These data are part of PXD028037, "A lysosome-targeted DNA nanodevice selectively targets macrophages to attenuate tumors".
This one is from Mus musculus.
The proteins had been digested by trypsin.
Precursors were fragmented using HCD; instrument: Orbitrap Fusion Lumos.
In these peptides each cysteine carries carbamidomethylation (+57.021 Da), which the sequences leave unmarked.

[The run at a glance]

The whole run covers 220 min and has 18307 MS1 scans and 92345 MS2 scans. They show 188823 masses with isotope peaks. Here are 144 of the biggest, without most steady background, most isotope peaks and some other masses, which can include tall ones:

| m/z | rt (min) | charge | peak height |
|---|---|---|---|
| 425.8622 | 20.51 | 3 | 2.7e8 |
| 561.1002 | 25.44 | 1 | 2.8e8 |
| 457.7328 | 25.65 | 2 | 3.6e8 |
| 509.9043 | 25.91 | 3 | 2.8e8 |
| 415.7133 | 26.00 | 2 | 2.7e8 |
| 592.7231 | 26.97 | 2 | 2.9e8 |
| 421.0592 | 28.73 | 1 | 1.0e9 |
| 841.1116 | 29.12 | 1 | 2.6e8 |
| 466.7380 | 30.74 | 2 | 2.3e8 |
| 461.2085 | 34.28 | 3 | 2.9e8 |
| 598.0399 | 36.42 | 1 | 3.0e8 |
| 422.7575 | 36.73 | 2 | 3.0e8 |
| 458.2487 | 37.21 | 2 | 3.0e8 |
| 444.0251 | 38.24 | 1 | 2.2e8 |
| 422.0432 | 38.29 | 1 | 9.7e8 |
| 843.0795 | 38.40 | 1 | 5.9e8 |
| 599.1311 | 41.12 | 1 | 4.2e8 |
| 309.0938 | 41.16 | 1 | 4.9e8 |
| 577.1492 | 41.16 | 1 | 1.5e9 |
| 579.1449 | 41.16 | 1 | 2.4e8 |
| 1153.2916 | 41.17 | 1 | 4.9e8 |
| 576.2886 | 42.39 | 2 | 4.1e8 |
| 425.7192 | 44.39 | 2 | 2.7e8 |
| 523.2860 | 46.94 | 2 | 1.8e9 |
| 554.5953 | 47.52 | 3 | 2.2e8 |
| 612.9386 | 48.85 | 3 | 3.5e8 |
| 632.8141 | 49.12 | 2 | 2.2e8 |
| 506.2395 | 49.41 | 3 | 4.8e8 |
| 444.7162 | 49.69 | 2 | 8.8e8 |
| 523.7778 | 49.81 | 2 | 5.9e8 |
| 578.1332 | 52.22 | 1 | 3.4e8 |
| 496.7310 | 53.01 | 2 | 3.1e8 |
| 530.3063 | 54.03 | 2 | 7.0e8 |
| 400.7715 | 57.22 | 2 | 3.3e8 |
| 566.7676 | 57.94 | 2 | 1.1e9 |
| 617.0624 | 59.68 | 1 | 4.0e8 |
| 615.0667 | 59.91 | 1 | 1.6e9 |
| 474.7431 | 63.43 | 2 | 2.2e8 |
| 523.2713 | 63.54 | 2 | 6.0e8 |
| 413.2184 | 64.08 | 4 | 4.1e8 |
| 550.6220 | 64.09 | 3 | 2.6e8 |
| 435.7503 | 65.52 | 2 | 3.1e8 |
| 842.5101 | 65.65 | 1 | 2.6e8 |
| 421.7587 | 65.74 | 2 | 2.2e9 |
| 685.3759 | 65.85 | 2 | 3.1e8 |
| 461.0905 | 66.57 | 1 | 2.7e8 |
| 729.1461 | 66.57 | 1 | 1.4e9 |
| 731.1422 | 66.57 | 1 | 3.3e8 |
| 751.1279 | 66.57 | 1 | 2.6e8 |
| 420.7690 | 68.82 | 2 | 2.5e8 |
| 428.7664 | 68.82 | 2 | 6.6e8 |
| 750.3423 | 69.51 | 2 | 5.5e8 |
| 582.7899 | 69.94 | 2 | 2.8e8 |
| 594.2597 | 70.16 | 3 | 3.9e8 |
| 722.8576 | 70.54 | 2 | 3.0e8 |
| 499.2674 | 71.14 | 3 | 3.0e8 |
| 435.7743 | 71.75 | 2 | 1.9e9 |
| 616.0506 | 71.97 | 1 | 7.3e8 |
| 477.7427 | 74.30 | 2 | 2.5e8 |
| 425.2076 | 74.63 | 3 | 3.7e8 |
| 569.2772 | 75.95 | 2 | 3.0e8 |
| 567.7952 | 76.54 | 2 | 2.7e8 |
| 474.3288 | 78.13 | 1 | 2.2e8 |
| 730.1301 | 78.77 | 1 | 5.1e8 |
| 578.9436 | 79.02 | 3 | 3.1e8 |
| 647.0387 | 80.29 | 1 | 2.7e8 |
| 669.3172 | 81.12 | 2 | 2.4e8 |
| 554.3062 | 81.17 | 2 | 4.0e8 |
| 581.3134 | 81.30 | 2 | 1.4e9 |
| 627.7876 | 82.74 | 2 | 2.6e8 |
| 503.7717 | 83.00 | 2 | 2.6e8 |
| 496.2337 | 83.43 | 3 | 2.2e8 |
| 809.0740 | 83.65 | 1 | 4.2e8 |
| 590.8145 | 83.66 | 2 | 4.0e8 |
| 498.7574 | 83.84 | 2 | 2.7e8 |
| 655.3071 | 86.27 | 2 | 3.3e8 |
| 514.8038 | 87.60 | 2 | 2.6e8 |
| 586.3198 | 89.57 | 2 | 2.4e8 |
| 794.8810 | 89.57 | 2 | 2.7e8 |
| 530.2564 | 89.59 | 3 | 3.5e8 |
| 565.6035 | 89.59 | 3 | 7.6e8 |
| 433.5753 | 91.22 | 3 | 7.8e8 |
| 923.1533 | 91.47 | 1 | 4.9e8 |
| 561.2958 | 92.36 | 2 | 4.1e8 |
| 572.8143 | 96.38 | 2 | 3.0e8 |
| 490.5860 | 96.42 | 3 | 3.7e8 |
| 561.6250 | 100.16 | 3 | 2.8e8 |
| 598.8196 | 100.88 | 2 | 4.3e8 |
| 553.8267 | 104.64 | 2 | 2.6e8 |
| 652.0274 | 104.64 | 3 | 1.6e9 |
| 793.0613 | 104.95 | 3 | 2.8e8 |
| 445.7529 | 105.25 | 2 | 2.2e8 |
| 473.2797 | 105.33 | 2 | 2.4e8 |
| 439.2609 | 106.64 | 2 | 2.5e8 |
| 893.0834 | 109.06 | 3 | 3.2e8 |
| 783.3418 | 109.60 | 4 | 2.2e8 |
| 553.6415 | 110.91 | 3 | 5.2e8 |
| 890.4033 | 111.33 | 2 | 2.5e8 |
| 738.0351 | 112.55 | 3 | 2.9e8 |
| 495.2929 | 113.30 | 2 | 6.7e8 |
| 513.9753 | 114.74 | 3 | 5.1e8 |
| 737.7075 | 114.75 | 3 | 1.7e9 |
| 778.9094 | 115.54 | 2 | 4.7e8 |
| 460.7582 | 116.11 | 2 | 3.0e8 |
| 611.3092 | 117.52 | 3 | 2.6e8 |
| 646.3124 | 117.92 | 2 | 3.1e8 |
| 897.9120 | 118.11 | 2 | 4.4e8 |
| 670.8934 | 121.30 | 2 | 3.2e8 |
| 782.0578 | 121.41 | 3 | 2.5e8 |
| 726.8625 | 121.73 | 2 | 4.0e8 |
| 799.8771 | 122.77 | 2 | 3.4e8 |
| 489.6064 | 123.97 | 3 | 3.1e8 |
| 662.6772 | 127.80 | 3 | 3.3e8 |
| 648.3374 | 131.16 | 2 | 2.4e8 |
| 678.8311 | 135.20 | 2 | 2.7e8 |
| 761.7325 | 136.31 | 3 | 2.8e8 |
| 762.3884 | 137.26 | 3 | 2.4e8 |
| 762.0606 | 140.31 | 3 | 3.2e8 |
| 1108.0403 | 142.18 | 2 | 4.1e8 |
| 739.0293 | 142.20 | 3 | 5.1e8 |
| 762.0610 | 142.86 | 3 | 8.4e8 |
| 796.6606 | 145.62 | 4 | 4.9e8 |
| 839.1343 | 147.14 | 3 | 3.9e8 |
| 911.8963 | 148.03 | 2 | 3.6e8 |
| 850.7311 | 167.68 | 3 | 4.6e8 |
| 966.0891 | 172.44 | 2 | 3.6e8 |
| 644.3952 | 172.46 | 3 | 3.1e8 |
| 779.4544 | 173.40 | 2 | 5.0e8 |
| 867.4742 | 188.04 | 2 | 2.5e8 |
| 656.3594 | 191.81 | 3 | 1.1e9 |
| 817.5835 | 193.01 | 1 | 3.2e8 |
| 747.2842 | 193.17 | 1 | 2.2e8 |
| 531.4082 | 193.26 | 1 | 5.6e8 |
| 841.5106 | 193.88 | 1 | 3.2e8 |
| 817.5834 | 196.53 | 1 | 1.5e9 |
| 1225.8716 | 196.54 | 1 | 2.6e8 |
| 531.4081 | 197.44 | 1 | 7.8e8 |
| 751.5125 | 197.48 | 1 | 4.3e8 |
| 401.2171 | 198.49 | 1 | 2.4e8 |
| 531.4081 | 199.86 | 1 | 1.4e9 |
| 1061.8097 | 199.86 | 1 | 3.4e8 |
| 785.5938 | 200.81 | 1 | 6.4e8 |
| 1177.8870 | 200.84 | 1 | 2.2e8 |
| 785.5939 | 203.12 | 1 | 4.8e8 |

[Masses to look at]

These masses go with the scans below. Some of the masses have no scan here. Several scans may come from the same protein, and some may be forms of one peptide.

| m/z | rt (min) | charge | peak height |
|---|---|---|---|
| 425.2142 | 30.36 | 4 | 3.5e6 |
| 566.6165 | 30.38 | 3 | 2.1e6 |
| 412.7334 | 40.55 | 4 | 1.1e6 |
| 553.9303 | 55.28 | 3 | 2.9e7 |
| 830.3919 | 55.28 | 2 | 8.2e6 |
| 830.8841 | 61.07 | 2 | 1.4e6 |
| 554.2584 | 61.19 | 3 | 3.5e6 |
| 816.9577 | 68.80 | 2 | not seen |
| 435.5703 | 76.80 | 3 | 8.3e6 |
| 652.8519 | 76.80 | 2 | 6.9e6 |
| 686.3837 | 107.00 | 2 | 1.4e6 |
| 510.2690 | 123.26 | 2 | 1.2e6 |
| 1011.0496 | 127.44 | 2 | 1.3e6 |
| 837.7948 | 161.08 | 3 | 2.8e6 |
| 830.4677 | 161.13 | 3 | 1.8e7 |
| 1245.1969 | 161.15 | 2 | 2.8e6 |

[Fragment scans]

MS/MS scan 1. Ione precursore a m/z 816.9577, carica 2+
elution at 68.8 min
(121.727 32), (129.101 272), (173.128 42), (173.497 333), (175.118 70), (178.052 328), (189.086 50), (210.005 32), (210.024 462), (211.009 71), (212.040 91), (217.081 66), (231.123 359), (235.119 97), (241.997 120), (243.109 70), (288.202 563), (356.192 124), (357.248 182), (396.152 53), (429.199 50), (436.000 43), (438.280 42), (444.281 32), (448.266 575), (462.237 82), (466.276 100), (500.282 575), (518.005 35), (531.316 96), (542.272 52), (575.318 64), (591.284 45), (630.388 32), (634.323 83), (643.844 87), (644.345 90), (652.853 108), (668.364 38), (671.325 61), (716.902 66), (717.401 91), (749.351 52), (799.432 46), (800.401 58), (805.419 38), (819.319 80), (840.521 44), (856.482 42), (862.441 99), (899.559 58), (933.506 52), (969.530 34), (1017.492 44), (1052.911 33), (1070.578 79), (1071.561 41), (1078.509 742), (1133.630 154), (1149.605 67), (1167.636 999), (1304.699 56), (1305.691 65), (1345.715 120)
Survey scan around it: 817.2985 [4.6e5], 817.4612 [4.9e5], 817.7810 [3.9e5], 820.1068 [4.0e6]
Peak identities: 175.118 = y1 +R; 288.202 = y2 +L; 500.282 = y4 +PD; 969.530 = y8; 1070.578 = y9 +T; 1167.636 = y10 +P; 1304.699 = y11 +H; 652.853 = y11 2+; 716.902 = y12 2+ +K; 466.276 = b4; 1133.630 = b10; 1345.715 = b12 +PD; 1149.605 = y10-H2O; 575.318 = y10-H2O 2+; 643.844 = y11-H2O 2+; 644.345 = y11-NH3 2+; 448.266 = b4-H2O; 173.128 = a2; 438.280 = a4; 235.119 = int. HP; 668.364 = int. PTLLQD; 717.401 = y12 2+ isotope; 1305.691 = y11 isotope
Call: TVKHPTLLQDPDLR
P(correct): 0.99
Other candidates: none
Protein: Sorting nexin-2 (Snx2, Q9CWK8)

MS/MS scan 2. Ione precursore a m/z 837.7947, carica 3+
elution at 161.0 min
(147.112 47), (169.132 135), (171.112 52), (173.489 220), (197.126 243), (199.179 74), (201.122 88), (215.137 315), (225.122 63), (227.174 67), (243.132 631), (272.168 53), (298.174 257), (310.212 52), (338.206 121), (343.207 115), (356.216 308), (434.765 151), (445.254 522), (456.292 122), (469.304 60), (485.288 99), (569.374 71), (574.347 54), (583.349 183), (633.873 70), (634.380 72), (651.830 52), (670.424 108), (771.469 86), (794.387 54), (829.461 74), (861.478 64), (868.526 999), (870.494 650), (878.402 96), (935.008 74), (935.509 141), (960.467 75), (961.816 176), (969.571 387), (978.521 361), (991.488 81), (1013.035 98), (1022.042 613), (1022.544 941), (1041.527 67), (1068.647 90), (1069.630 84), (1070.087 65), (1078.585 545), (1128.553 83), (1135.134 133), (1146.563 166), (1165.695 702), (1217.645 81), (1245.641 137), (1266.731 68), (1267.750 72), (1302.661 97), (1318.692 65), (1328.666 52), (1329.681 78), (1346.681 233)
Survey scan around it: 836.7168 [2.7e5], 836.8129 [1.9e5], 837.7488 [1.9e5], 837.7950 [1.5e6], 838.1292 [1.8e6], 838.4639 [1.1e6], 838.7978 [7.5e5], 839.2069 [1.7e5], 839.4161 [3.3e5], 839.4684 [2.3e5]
Peak identities: 272.168 = y2 +PR; 343.207 = y3 +A; 456.292 = y4 +I; 569.374 = y5 +L; 670.424 = y6 +T; 771.469 = y7 +T; 868.526 = y8 +P; 434.765 = y8 2+; 969.571 = y9 +T; 485.288 = y9 2+; 1068.647 = y10 +V; 1165.695 = y11 +P; 583.349 = y11 2+; 1266.731 = y12 +T; 633.873 = y12 2+; 935.008 = y18 2+; 978.521 = y19 2+ +S; 1022.042 = y20 2+ +S; 1078.585 = y21 2+ +L; 1135.134 = y22 2+ +I; 243.132 = b2 +EL; 356.216 = b3 +I; 469.304 = b4 +L; 794.387 = b7 +SSE[Cation:Na]; 1146.563 = b11; 1245.641 = b12 +V; 1346.681 = b13 +T; 574.347 = y11-H2O 2+; 1013.035 = y20-H2O 2+; 1070.087 = y21-NH3 2+; 225.122 = b2-H2O; 338.206 = b3-H2O; 960.467 = b9-H2O; 1128.553 = b11-H2O; 1328.666 = b13-H2O; 215.137 = a2; 1318.692 = a13; 169.132 = int. PV-CO; 171.112 = int. AV; 197.126 = int. PV; 199.179 = int. LI-CO; 201.122 = int. LS; 227.174 = int. LI; 298.174 = int. VTP; 634.380 = y12 2+ isotope; 935.509 = y18 2+ isotope; 1022.544 = y20 2+ isotope
Call: ELILSSEPSPAVTPVTPTTLIAPR and a sodium ion in place of a proton (+21.982 Da), position not fixed by the fragments
P(correct): 0.90
Other candidates: none
Protein: Sorting nexin-2 (Snx2, Q9CWK8)

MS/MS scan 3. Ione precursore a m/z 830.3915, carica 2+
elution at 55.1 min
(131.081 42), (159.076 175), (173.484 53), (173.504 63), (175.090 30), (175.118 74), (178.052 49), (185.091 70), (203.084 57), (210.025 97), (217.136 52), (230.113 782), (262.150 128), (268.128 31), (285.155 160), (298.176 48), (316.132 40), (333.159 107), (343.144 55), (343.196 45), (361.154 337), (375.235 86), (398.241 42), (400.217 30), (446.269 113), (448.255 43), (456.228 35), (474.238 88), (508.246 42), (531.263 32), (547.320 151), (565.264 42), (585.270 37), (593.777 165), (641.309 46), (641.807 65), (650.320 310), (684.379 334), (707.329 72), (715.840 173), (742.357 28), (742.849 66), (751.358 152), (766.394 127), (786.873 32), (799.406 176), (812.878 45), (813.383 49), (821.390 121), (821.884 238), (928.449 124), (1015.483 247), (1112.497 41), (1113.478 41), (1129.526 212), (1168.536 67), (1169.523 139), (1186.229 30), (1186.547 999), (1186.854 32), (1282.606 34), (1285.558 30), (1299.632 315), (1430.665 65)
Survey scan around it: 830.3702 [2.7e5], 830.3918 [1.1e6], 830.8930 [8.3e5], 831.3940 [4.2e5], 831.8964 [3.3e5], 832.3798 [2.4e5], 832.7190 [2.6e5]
Peak identities: 175.118 = y1 +R; 262.150 = y2 +S; 375.235 = y3 +L; 446.269 = y4 +A; 547.320 = y5 +T; 684.379 = y6 +H; 799.406 = y7 +D; 928.449 = y8 +E; 1015.483 = y9 +S; 508.246 = y9 2+; 1129.526 = y10 +N; 565.264 = y10 2+; 1186.547 = y11 +G; 593.777 = y11 2+; 1299.632 = y12 +L; 650.320 = y12 2+; 1430.665 = y13 +M; 715.840 = y13 2+; 751.358 = y14 2+ +A; 786.873 = y15 2+ +A; 159.076 = b2 +SA; 230.113 = b3 +A; 361.154 = b4 +M; 474.238 = b5 +L; 531.263 = b6 +G; 1285.558 = b13; 1112.497 = y10-NH3; 1168.536 = y11-H2O; 1169.523 = y11-NH3; 585.270 = y11-NH3 2+; 1282.606 = y12-NH3; 641.309 = y12-H2O 2+; 641.807 = y12-NH3 2+; 707.329 = y13-NH3 2+; 742.357 = y14-H2O 2+; 742.849 = y14-NH3 2+; 343.144 = b4-H2O; 456.228 = b5-H2O; 131.081 = a2; 333.159 = a4; 821.390 = prec-H2O 2+; 821.884 = prec-NH3 2+; 175.090 = int. AM-CO; 203.084 = int. AM; 285.155 = int. LGN
Call: SAAMLGNSEDHTALSR
P(correct): 0.99
Other candidates: none
Protein: Sorting nexin-2 (Snx2, Q9CWK8)

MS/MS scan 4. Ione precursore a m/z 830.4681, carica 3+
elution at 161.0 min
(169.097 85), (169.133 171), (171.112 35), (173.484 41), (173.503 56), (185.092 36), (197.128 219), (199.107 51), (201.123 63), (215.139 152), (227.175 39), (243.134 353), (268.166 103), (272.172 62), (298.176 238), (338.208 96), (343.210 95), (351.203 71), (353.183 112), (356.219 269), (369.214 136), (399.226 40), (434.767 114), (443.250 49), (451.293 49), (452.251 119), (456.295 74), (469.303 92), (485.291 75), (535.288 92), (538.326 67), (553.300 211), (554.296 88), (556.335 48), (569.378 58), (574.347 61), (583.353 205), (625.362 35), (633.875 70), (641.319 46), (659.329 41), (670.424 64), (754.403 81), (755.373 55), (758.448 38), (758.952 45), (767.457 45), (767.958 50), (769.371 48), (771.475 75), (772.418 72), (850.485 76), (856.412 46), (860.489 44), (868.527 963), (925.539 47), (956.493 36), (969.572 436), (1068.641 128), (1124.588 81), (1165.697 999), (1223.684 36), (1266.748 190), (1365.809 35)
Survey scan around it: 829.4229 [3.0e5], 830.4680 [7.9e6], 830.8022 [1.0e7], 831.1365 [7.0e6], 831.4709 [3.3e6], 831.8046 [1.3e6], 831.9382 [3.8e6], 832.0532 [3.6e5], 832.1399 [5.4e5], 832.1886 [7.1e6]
Relative to scan 2, this peptide measures about 21.98 Da lighter. Shared peaks include that scan's y8 2+, y9, y9 2+, y10, y11, y11 2+, y12 and y12 2+. Shifted by that mass: scan 2's b7 to 772.418, b11 to 1124.588.
Peak identities: 272.172 = y2 +PR; 343.210 = y3 +A; 456.295 = y4 +I; 569.378 = y5 +L; 670.424 = y6 +T; 771.475 = y7 +T; 868.527 = y8 +P; 434.767 = y8 2+; 969.572 = y9 +T; 485.291 = y9 2+; 1068.641 = y10 +V; 1165.697 = y11 +P; 583.353 = y11 2+; 1266.748 = y12 +T; 633.875 = y12 2+; 1365.809 = y13 +V; 767.457 = y15 2+ +PA; 243.134 = b2 +EL; 356.219 = b3 +I; 469.303 = b4 +L; 556.335 = b5 +S; 772.418 = b7 +SE; 956.493 = b9 +PS; 1124.588 = b11 +PA; 574.347 = y11-H2O 2+; 758.448 = y15-H2O 2+; 850.485 = y17-H2O 2+; 338.208 = b3-H2O; 451.293 = b4-H2O; 538.326 = b5-H2O; 625.362 = b6-H2O; 754.403 = b7-H2O; 215.139 = a2; 169.097 = int. PA; 169.133 = int. PV-CO; 171.112 = int. AV; 185.092 = int. PS; 197.128 = int. PV; 199.107 = int. TP; 201.123 = int. LS; 227.175 = int. LI; 268.166 = int. PAV; 298.176 = int. VTP; 353.183 = int. PSPA; 369.214 = int. PAVT; 399.226 = int. TPVT; 452.251 = int. PSPAV; 553.300 = int. PSPAVT; 758.952 = y15-H2O 2+ isotope; 767.958 = y15 2+ isotope
Call: ELILSSEPSPAVTPVTPTTLIAPR
P(correct): 0.99
Other candidates: none
Protein: Sorting nexin-2 (Snx2, Q9CWK8)

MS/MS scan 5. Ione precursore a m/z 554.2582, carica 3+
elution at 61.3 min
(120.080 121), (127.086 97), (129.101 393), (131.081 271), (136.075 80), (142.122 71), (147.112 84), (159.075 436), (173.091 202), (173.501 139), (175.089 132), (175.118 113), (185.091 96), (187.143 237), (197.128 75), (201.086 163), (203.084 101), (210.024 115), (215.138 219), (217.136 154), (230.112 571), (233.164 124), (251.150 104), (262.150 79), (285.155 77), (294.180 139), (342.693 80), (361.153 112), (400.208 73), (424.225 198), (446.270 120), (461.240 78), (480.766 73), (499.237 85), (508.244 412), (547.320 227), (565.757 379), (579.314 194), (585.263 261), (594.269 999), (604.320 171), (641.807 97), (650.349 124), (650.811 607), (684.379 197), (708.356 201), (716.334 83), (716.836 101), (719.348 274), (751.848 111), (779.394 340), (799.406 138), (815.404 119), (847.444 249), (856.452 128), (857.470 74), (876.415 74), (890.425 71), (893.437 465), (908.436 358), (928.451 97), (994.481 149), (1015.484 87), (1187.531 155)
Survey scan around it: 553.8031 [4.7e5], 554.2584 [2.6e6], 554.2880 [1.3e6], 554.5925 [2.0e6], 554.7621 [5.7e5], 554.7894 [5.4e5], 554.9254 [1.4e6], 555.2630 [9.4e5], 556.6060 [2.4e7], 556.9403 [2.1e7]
Against scan 3, this peptide measures about 0.98 Da heavier. Shared peaks include that scan's y2, y4, y5, y6, y7, y8, y9 and y9 2+. Shifted by that mass, divided by the ion's charge: scan 3's y10 2+ to 565.757, y11 to 1187.531, y11 2+ to 594.269, y12 2+ to 650.811, y13 2+ to 716.334.
Peak identities: 175.118 = y1 +R; 262.150 = y2 +S; 446.270 = y4 +AL; 547.320 = y5 +T; 684.379 = y6 +H; 342.693 = y6 2+; 799.406 = y7 +D; 400.208 = y7 2+; 928.451 = y8 +E; 1015.484 = y9 +S; 508.244 = y9 2+; 565.757 = y10 2+ +N[Deamidated]; 1187.531 = y11 +G; 594.269 = y11 2+; 650.811 = y12 2+ +L; 716.334 = y13 2+ +M; 751.848 = y14 2+ +A; 159.075 = b2 +SA; 230.112 = b3 +A; 361.153 = b4 +M; 499.237 = y9-H2O 2+; 585.263 = y11-H2O 2+; 641.807 = y12-H2O 2+; 131.081 = a2; 173.091 = int. TA; 175.089 = int. AM-CO; 203.084 = int. AM; 716.836 = y13 2+ isotope
Call: SAAMLGN[Deamidated]SEDHTALSR
P(correct): 0.99
Other candidates: none
Protein: Sorting nexin-2 (Snx2, Q9CWK8)

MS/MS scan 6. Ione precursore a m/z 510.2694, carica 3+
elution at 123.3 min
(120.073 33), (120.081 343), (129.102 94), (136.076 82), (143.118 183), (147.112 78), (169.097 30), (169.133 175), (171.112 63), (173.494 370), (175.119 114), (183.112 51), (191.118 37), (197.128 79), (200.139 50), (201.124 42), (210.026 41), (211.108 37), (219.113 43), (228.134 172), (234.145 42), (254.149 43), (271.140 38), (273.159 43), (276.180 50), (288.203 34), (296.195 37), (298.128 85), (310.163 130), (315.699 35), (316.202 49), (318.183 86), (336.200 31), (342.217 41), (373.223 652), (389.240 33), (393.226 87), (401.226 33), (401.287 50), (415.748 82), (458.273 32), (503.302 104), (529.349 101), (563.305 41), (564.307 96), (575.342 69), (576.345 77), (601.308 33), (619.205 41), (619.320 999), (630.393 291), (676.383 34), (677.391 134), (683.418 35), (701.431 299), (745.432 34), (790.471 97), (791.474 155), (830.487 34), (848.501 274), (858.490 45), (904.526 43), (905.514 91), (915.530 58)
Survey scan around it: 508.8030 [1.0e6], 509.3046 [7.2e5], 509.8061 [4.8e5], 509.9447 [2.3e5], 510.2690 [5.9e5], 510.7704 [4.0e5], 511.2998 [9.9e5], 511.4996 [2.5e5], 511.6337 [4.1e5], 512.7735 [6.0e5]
Peak identities: -
Call: no peptide assigned
Part of the spectrum fits: GLFATQLIR, 2+, precursor 509.81. Ions: 171.112 = b2; 175.119 = y1; 288.203 = y2; 318.183 = b3; 401.287 = y3; 529.349 = y4; 630.393 = y5; 701.431 = y6; 848.501 = y7

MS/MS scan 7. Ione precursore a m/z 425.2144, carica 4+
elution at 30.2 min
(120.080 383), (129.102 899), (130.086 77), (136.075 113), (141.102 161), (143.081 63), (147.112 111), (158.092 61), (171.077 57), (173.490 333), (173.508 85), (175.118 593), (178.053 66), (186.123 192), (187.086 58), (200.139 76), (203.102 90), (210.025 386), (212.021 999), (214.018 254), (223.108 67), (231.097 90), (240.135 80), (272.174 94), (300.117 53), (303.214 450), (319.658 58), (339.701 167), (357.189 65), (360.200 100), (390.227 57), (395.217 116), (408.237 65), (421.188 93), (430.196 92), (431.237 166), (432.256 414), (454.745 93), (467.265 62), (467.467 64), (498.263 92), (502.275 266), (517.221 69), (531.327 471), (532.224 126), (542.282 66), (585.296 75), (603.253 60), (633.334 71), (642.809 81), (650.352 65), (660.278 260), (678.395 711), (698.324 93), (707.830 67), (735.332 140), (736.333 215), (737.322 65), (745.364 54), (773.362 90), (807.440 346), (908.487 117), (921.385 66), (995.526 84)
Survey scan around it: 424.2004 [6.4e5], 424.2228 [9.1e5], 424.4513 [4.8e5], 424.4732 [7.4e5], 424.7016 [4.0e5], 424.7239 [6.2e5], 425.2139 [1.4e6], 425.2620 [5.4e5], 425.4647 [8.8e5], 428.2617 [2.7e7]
Peak identities: 175.118 = y1 +R; 303.214 = y2 +K; 432.256 = y3 +E; 531.327 = y4 +V; 678.395 = y5 +F; 339.701 = y5 2+; 807.440 = y6 +E; 908.487 = y7 +T; 454.745 = y7 2+; 995.526 = y8 +S; 498.263 = y8 2+; 585.296 = y10 2+ +SS; 642.809 = y11 2+ +D; 698.324 = b13 2+; 158.092 = y1-NH3; 395.217 = y6-H2O 2+; 129.102 = a2; 186.123 = int. GK; 203.102 = int. TE-CO; 231.097 = int. TE; 430.196 = int. GKED; 120.080 = imm F
Call: VGKEDSSSTEFVEKR
P(correct): 0.99
Other candidates: none
Protein: Sorting nexin-2 (Snx2, Q9CWK8)

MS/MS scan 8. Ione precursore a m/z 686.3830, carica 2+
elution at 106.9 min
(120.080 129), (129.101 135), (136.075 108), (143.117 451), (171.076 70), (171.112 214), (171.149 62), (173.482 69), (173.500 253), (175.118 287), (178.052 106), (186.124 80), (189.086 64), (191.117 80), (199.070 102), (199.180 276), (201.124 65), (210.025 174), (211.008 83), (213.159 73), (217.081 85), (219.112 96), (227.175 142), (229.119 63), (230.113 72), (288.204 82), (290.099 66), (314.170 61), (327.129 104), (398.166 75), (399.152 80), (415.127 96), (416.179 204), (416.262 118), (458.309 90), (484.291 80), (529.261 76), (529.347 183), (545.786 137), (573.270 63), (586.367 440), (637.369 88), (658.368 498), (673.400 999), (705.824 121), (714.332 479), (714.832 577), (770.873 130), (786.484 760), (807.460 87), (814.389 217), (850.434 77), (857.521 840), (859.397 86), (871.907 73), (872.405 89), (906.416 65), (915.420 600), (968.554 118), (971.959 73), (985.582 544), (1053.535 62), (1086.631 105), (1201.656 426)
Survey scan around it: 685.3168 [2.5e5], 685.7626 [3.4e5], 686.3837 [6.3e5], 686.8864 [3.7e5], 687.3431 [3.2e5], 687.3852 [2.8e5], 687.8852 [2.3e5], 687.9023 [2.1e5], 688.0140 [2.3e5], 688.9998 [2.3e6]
Peak identities: 175.118 = y1 +R; 288.204 = y2 +L; 458.309 = y4 +GI; 529.347 = y5 +A; 586.367 = y6 +G; 673.400 = y7 +S; 786.484 = y8 +L; 857.521 = y9 +A; 985.582 = y10 +Q; 1086.631 = y11 +T; 1201.656 = y12 +N[Deamidated]; 171.112 = b2 +AV; 968.554 = y10-NH3; 484.291 = y10-H2O 2+; 143.117 = a2; 189.086 = int. N[Deamidated]T-CO; 199.070 = int. N[Deamidated]T-H2O; 199.180 = int. IL-CO; 201.124 = int. LS; 217.081 = int. N[Deamidated]T; 227.175 = int. IL; 230.113 = int. TQ; 416.179 = int. N[Deamidated]TQA
Call: AVN[Deamidated]TQALSGAGILR
P(correct): 0.99
Other candidates: none
Protein: Sorting nexin-2 (Snx2, Q9CWK8)

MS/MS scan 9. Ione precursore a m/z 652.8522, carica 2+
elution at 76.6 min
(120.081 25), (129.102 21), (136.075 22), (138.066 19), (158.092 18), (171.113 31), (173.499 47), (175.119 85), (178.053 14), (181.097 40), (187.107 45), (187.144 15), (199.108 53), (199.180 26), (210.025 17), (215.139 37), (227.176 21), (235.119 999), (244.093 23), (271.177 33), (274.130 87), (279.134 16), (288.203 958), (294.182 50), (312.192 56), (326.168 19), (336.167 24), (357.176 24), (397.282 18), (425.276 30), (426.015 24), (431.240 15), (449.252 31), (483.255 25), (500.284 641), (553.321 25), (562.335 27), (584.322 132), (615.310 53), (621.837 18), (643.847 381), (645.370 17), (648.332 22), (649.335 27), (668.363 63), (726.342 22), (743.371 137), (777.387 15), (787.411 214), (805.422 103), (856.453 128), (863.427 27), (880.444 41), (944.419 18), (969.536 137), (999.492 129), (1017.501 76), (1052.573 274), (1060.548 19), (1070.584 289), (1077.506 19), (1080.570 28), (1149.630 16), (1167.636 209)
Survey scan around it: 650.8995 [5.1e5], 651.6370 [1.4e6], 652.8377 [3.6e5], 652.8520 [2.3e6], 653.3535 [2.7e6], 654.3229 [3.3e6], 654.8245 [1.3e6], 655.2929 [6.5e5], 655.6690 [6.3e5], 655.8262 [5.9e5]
Against scan 1, this peptide measures about 328.21 Da lighter. Recurring here: scan 1's y1, y2, y4, y8, y9 and y10. Moved by the same mass: that scan's b10 to 805.422 (b7 here), b12 to 1017.501 (b9 here).
Peak identities: 175.119 = y1 +R; 288.203 = y2 +L; 500.284 = y4 +PD; 615.310 = y5 +D; 743.371 = y6 +Q; 856.453 = y7 +L; 969.536 = y8 +L; 1070.584 = y9 +T; 1167.636 = y10 +P; 584.322 = y10 2+; 235.119 = b2 +HP; 336.167 = b3 +T; 449.252 = b4 +L; 562.335 = b5 +L; 805.422 = b7 +QD; 1017.501 = b9 +PD; 158.092 = y1-NH3; 271.177 = y2-NH3; 483.255 = y4-NH3; 726.342 = y6-NH3; 1052.573 = y9-H2O; 1149.630 = y10-H2O; 431.240 = b4-H2O; 787.411 = b7-H2O; 999.492 = b9-H2O; 643.847 = prec-H2O 2+; 171.113 = int. PT-CO; 181.097 = int. PT-H2O; 187.144 = int. TL-CO; 199.108 = int. PT; 199.180 = int. LL-CO; 215.139 = int. TL; 227.176 = int. LL; 244.093 = int. QD; 294.182 = int. PTL-H2O; 312.192 = int. PTL; 326.168 = int. PDL; 357.176 = int. LQD; 425.276 = int. PTLL; 668.363 = int. PTLLQD
Call: HPTLLQDPDLR
P(correct): 0.99
Other candidates: none
Protein: Sorting nexin-2 (Snx2, Q9CWK8)

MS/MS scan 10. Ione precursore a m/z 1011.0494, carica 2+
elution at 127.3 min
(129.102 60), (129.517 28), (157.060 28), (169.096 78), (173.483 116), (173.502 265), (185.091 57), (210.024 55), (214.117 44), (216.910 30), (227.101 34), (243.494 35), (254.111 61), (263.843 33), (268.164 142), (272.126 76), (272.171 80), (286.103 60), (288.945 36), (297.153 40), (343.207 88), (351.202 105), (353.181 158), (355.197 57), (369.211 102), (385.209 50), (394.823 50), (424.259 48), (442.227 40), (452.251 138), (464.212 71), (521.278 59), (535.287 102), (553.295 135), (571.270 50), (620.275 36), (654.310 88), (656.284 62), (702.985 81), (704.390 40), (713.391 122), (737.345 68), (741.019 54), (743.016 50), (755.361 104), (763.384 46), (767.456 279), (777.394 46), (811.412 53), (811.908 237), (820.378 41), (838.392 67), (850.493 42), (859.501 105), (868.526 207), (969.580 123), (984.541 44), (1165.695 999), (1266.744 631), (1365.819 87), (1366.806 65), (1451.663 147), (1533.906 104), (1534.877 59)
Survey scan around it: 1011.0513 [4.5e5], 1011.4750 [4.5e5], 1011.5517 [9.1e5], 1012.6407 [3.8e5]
Against scan 4, this peptide measures about 468.30 Da lighter. Shared peaks include scan 4's y2, y3, y8, y9, y11, y12, y13 and y15 2+. Shifted by that mass: that scan's b11 to 656.284 (b7 here).
Peak identities: 272.171 = y2 +PR; 343.207 = y3 +A; 868.526 = y8; 969.580 = y9 +T; 1165.695 = y11 +PV; 1266.744 = y12 +T; 1365.819 = y13 +V; 1533.906 = y15 +PA; 767.456 = y15 2+; 859.501 = y17 2+ +PS; 656.284 = b7; 755.361 = b8 +V; 850.493 = y17-H2O 2+; 157.060 = b2-H2O; 286.103 = b3-H2O; 737.345 = b8-H2O; 838.392 = b9-H2O; 169.096 = int. PA; 185.091 = int. PS; 227.101 = int. EP; 268.164 = int. PAV; 353.181 = int. PSPA; 355.197 = int. SPAV; 452.251 = int. PSPAV; 553.295 = int. PSPAVT
Call: SSEPSPAVTPVTPTTLIAPR
P(correct): 0.90
Other candidates: none
Protein: Sorting nexin-2 (Snx2, Q9CWK8)

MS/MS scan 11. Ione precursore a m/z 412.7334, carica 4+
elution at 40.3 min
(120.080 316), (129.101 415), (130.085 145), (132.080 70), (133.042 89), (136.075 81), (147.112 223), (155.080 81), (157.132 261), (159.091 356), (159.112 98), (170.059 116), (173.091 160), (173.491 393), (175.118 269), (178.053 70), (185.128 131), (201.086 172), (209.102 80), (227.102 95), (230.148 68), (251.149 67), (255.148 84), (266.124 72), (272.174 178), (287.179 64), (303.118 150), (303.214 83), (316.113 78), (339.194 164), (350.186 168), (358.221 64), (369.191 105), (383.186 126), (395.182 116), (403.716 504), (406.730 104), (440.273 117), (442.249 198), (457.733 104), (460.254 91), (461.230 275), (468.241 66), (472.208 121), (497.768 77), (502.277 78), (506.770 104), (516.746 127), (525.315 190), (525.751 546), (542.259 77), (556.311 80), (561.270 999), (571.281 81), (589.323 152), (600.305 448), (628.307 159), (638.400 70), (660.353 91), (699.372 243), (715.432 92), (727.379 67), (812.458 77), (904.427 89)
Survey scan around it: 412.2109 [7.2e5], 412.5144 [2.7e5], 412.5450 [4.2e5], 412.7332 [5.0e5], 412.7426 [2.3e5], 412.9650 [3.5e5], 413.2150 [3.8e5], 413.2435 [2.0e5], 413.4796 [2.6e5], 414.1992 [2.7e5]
Peak identities: 147.112 = y1 +K; 303.214 = y2 +R; 440.273 = y3 +H; 600.305 = y4 +C; 699.372 = y5 +V; 350.186 = y5 2+; 812.458 = y6 +L; 406.730 = y6 2+; 442.249 = y7 2+ +A; 506.770 = y8 2+ +E; 556.311 = y9 2+ +V; 129.101 = y1-H2O; 130.085 = y1-NH3; 497.768 = y8-H2O 2+; 133.042 = imm C(cam)
Call: KLHASVEALVCHRK
P(correct): 0.99
Other candidates: none
Protein: Sorting nexin-2 (Snx2, Q9CWK8)

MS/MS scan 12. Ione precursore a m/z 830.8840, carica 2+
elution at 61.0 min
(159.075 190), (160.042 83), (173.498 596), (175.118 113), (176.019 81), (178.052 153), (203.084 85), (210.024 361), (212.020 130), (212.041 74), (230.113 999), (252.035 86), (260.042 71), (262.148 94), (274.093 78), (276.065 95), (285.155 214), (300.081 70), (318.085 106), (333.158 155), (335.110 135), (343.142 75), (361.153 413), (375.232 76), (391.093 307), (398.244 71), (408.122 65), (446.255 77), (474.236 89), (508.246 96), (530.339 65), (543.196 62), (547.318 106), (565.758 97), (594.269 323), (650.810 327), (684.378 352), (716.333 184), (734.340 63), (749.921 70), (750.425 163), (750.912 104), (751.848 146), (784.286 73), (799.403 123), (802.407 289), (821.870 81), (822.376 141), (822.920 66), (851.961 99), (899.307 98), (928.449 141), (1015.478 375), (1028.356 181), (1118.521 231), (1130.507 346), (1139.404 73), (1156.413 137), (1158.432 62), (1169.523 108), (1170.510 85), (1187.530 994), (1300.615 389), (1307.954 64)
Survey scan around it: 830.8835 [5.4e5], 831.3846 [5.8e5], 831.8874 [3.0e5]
Same neutral mass as scan 5, at another charge and at about the same time. Recurring here: scan 5's y9, y9 2+, y10 2+, y11, y11 2+, y12 2+, y13 2+ and y14 2+.
Peak identities: 175.118 = y1 +R; 262.148 = y2 +S; 375.232 = y3 +L; 547.318 = y5 +TA; 684.378 = y6 +H; 799.403 = y7 +D; 928.449 = y8 +E; 1015.478 = y9 +S; 508.246 = y9 2+; 1130.507 = y10 +N[Deamidated]; 565.758 = y10 2+; 1187.530 = y11 +G; 594.269 = y11 2+; 1300.615 = y12 +L; 650.810 = y12 2+; 716.333 = y13 2+ +M; 751.848 = y14 2+ +A; 159.075 = b2 +SA; 230.113 = b3 +A; 361.153 = b4 +M; 474.236 = b5 +L; 1169.523 = y11-H2O; 1170.510 = y11-NH3; 343.142 = b4-H2O; 333.158 = a4; 821.870 = prec-H2O 2+; 822.376 = prec-NH3 2+; 203.084 = int. AM
Call: SAAMLGN[Deamidated]SEDHTALSR
P(correct): 0.99
Other candidates: none
Protein: Sorting nexin-2 (Snx2, Q9CWK8)

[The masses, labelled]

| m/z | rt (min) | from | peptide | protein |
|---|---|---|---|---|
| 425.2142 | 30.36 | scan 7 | VGKEDSSSTEFVEKR | Snx2 |
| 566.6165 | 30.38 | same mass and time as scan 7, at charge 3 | VGKEDSSSTEFVEKR | Snx2 |
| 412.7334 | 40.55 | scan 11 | KLHASVEALVCHRK | Snx2 |
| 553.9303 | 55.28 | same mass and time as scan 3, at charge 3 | SAAMLGNSEDHTALSR | Snx2 |
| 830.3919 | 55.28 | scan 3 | SAAMLGNSEDHTALSR | Snx2 |
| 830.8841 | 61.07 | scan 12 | SAAMLGN[Deamidated]SEDHTALSR | Snx2 |
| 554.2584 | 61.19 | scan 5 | SAAMLGN[Deamidated]SEDHTALSR | Snx2 |
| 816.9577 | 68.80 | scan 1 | TVKHPTLLQDPDLR | Snx2 |
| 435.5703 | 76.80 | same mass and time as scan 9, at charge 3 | HPTLLQDPDLR | Snx2 |
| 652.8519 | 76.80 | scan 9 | HPTLLQDPDLR | Snx2 |
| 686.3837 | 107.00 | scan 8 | AVN[Deamidated]TQALSGAGILR | Snx2 |
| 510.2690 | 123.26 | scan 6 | not assigned | - |
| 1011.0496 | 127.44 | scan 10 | SSEPSPAVTPVTPTTLIAPR | Snx2 |
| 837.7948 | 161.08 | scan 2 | ELILSSEPSPAVTPVTPTTLIAPR, carrying a sodium ion in place of a proton (+21.982 Da) at an undetermined site | Snx2 |
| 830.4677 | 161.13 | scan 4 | ELILSSEPSPAVTPVTPTTLIAPR | Snx2 |
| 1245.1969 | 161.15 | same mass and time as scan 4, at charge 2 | ELILSSEPSPAVTPVTPTTLIAPR | Snx2 |

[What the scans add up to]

- Scans 1, 2, 3, 4, 5, 7, 8, 9, 10, 11 and 12: 8 peptides of Sorting nexin-2 (Snx2, Q9CWK8). These scans cover residues 89-112, 221-235, 246-259, 270-283, 322-335 and 347-362 of its 519 residues.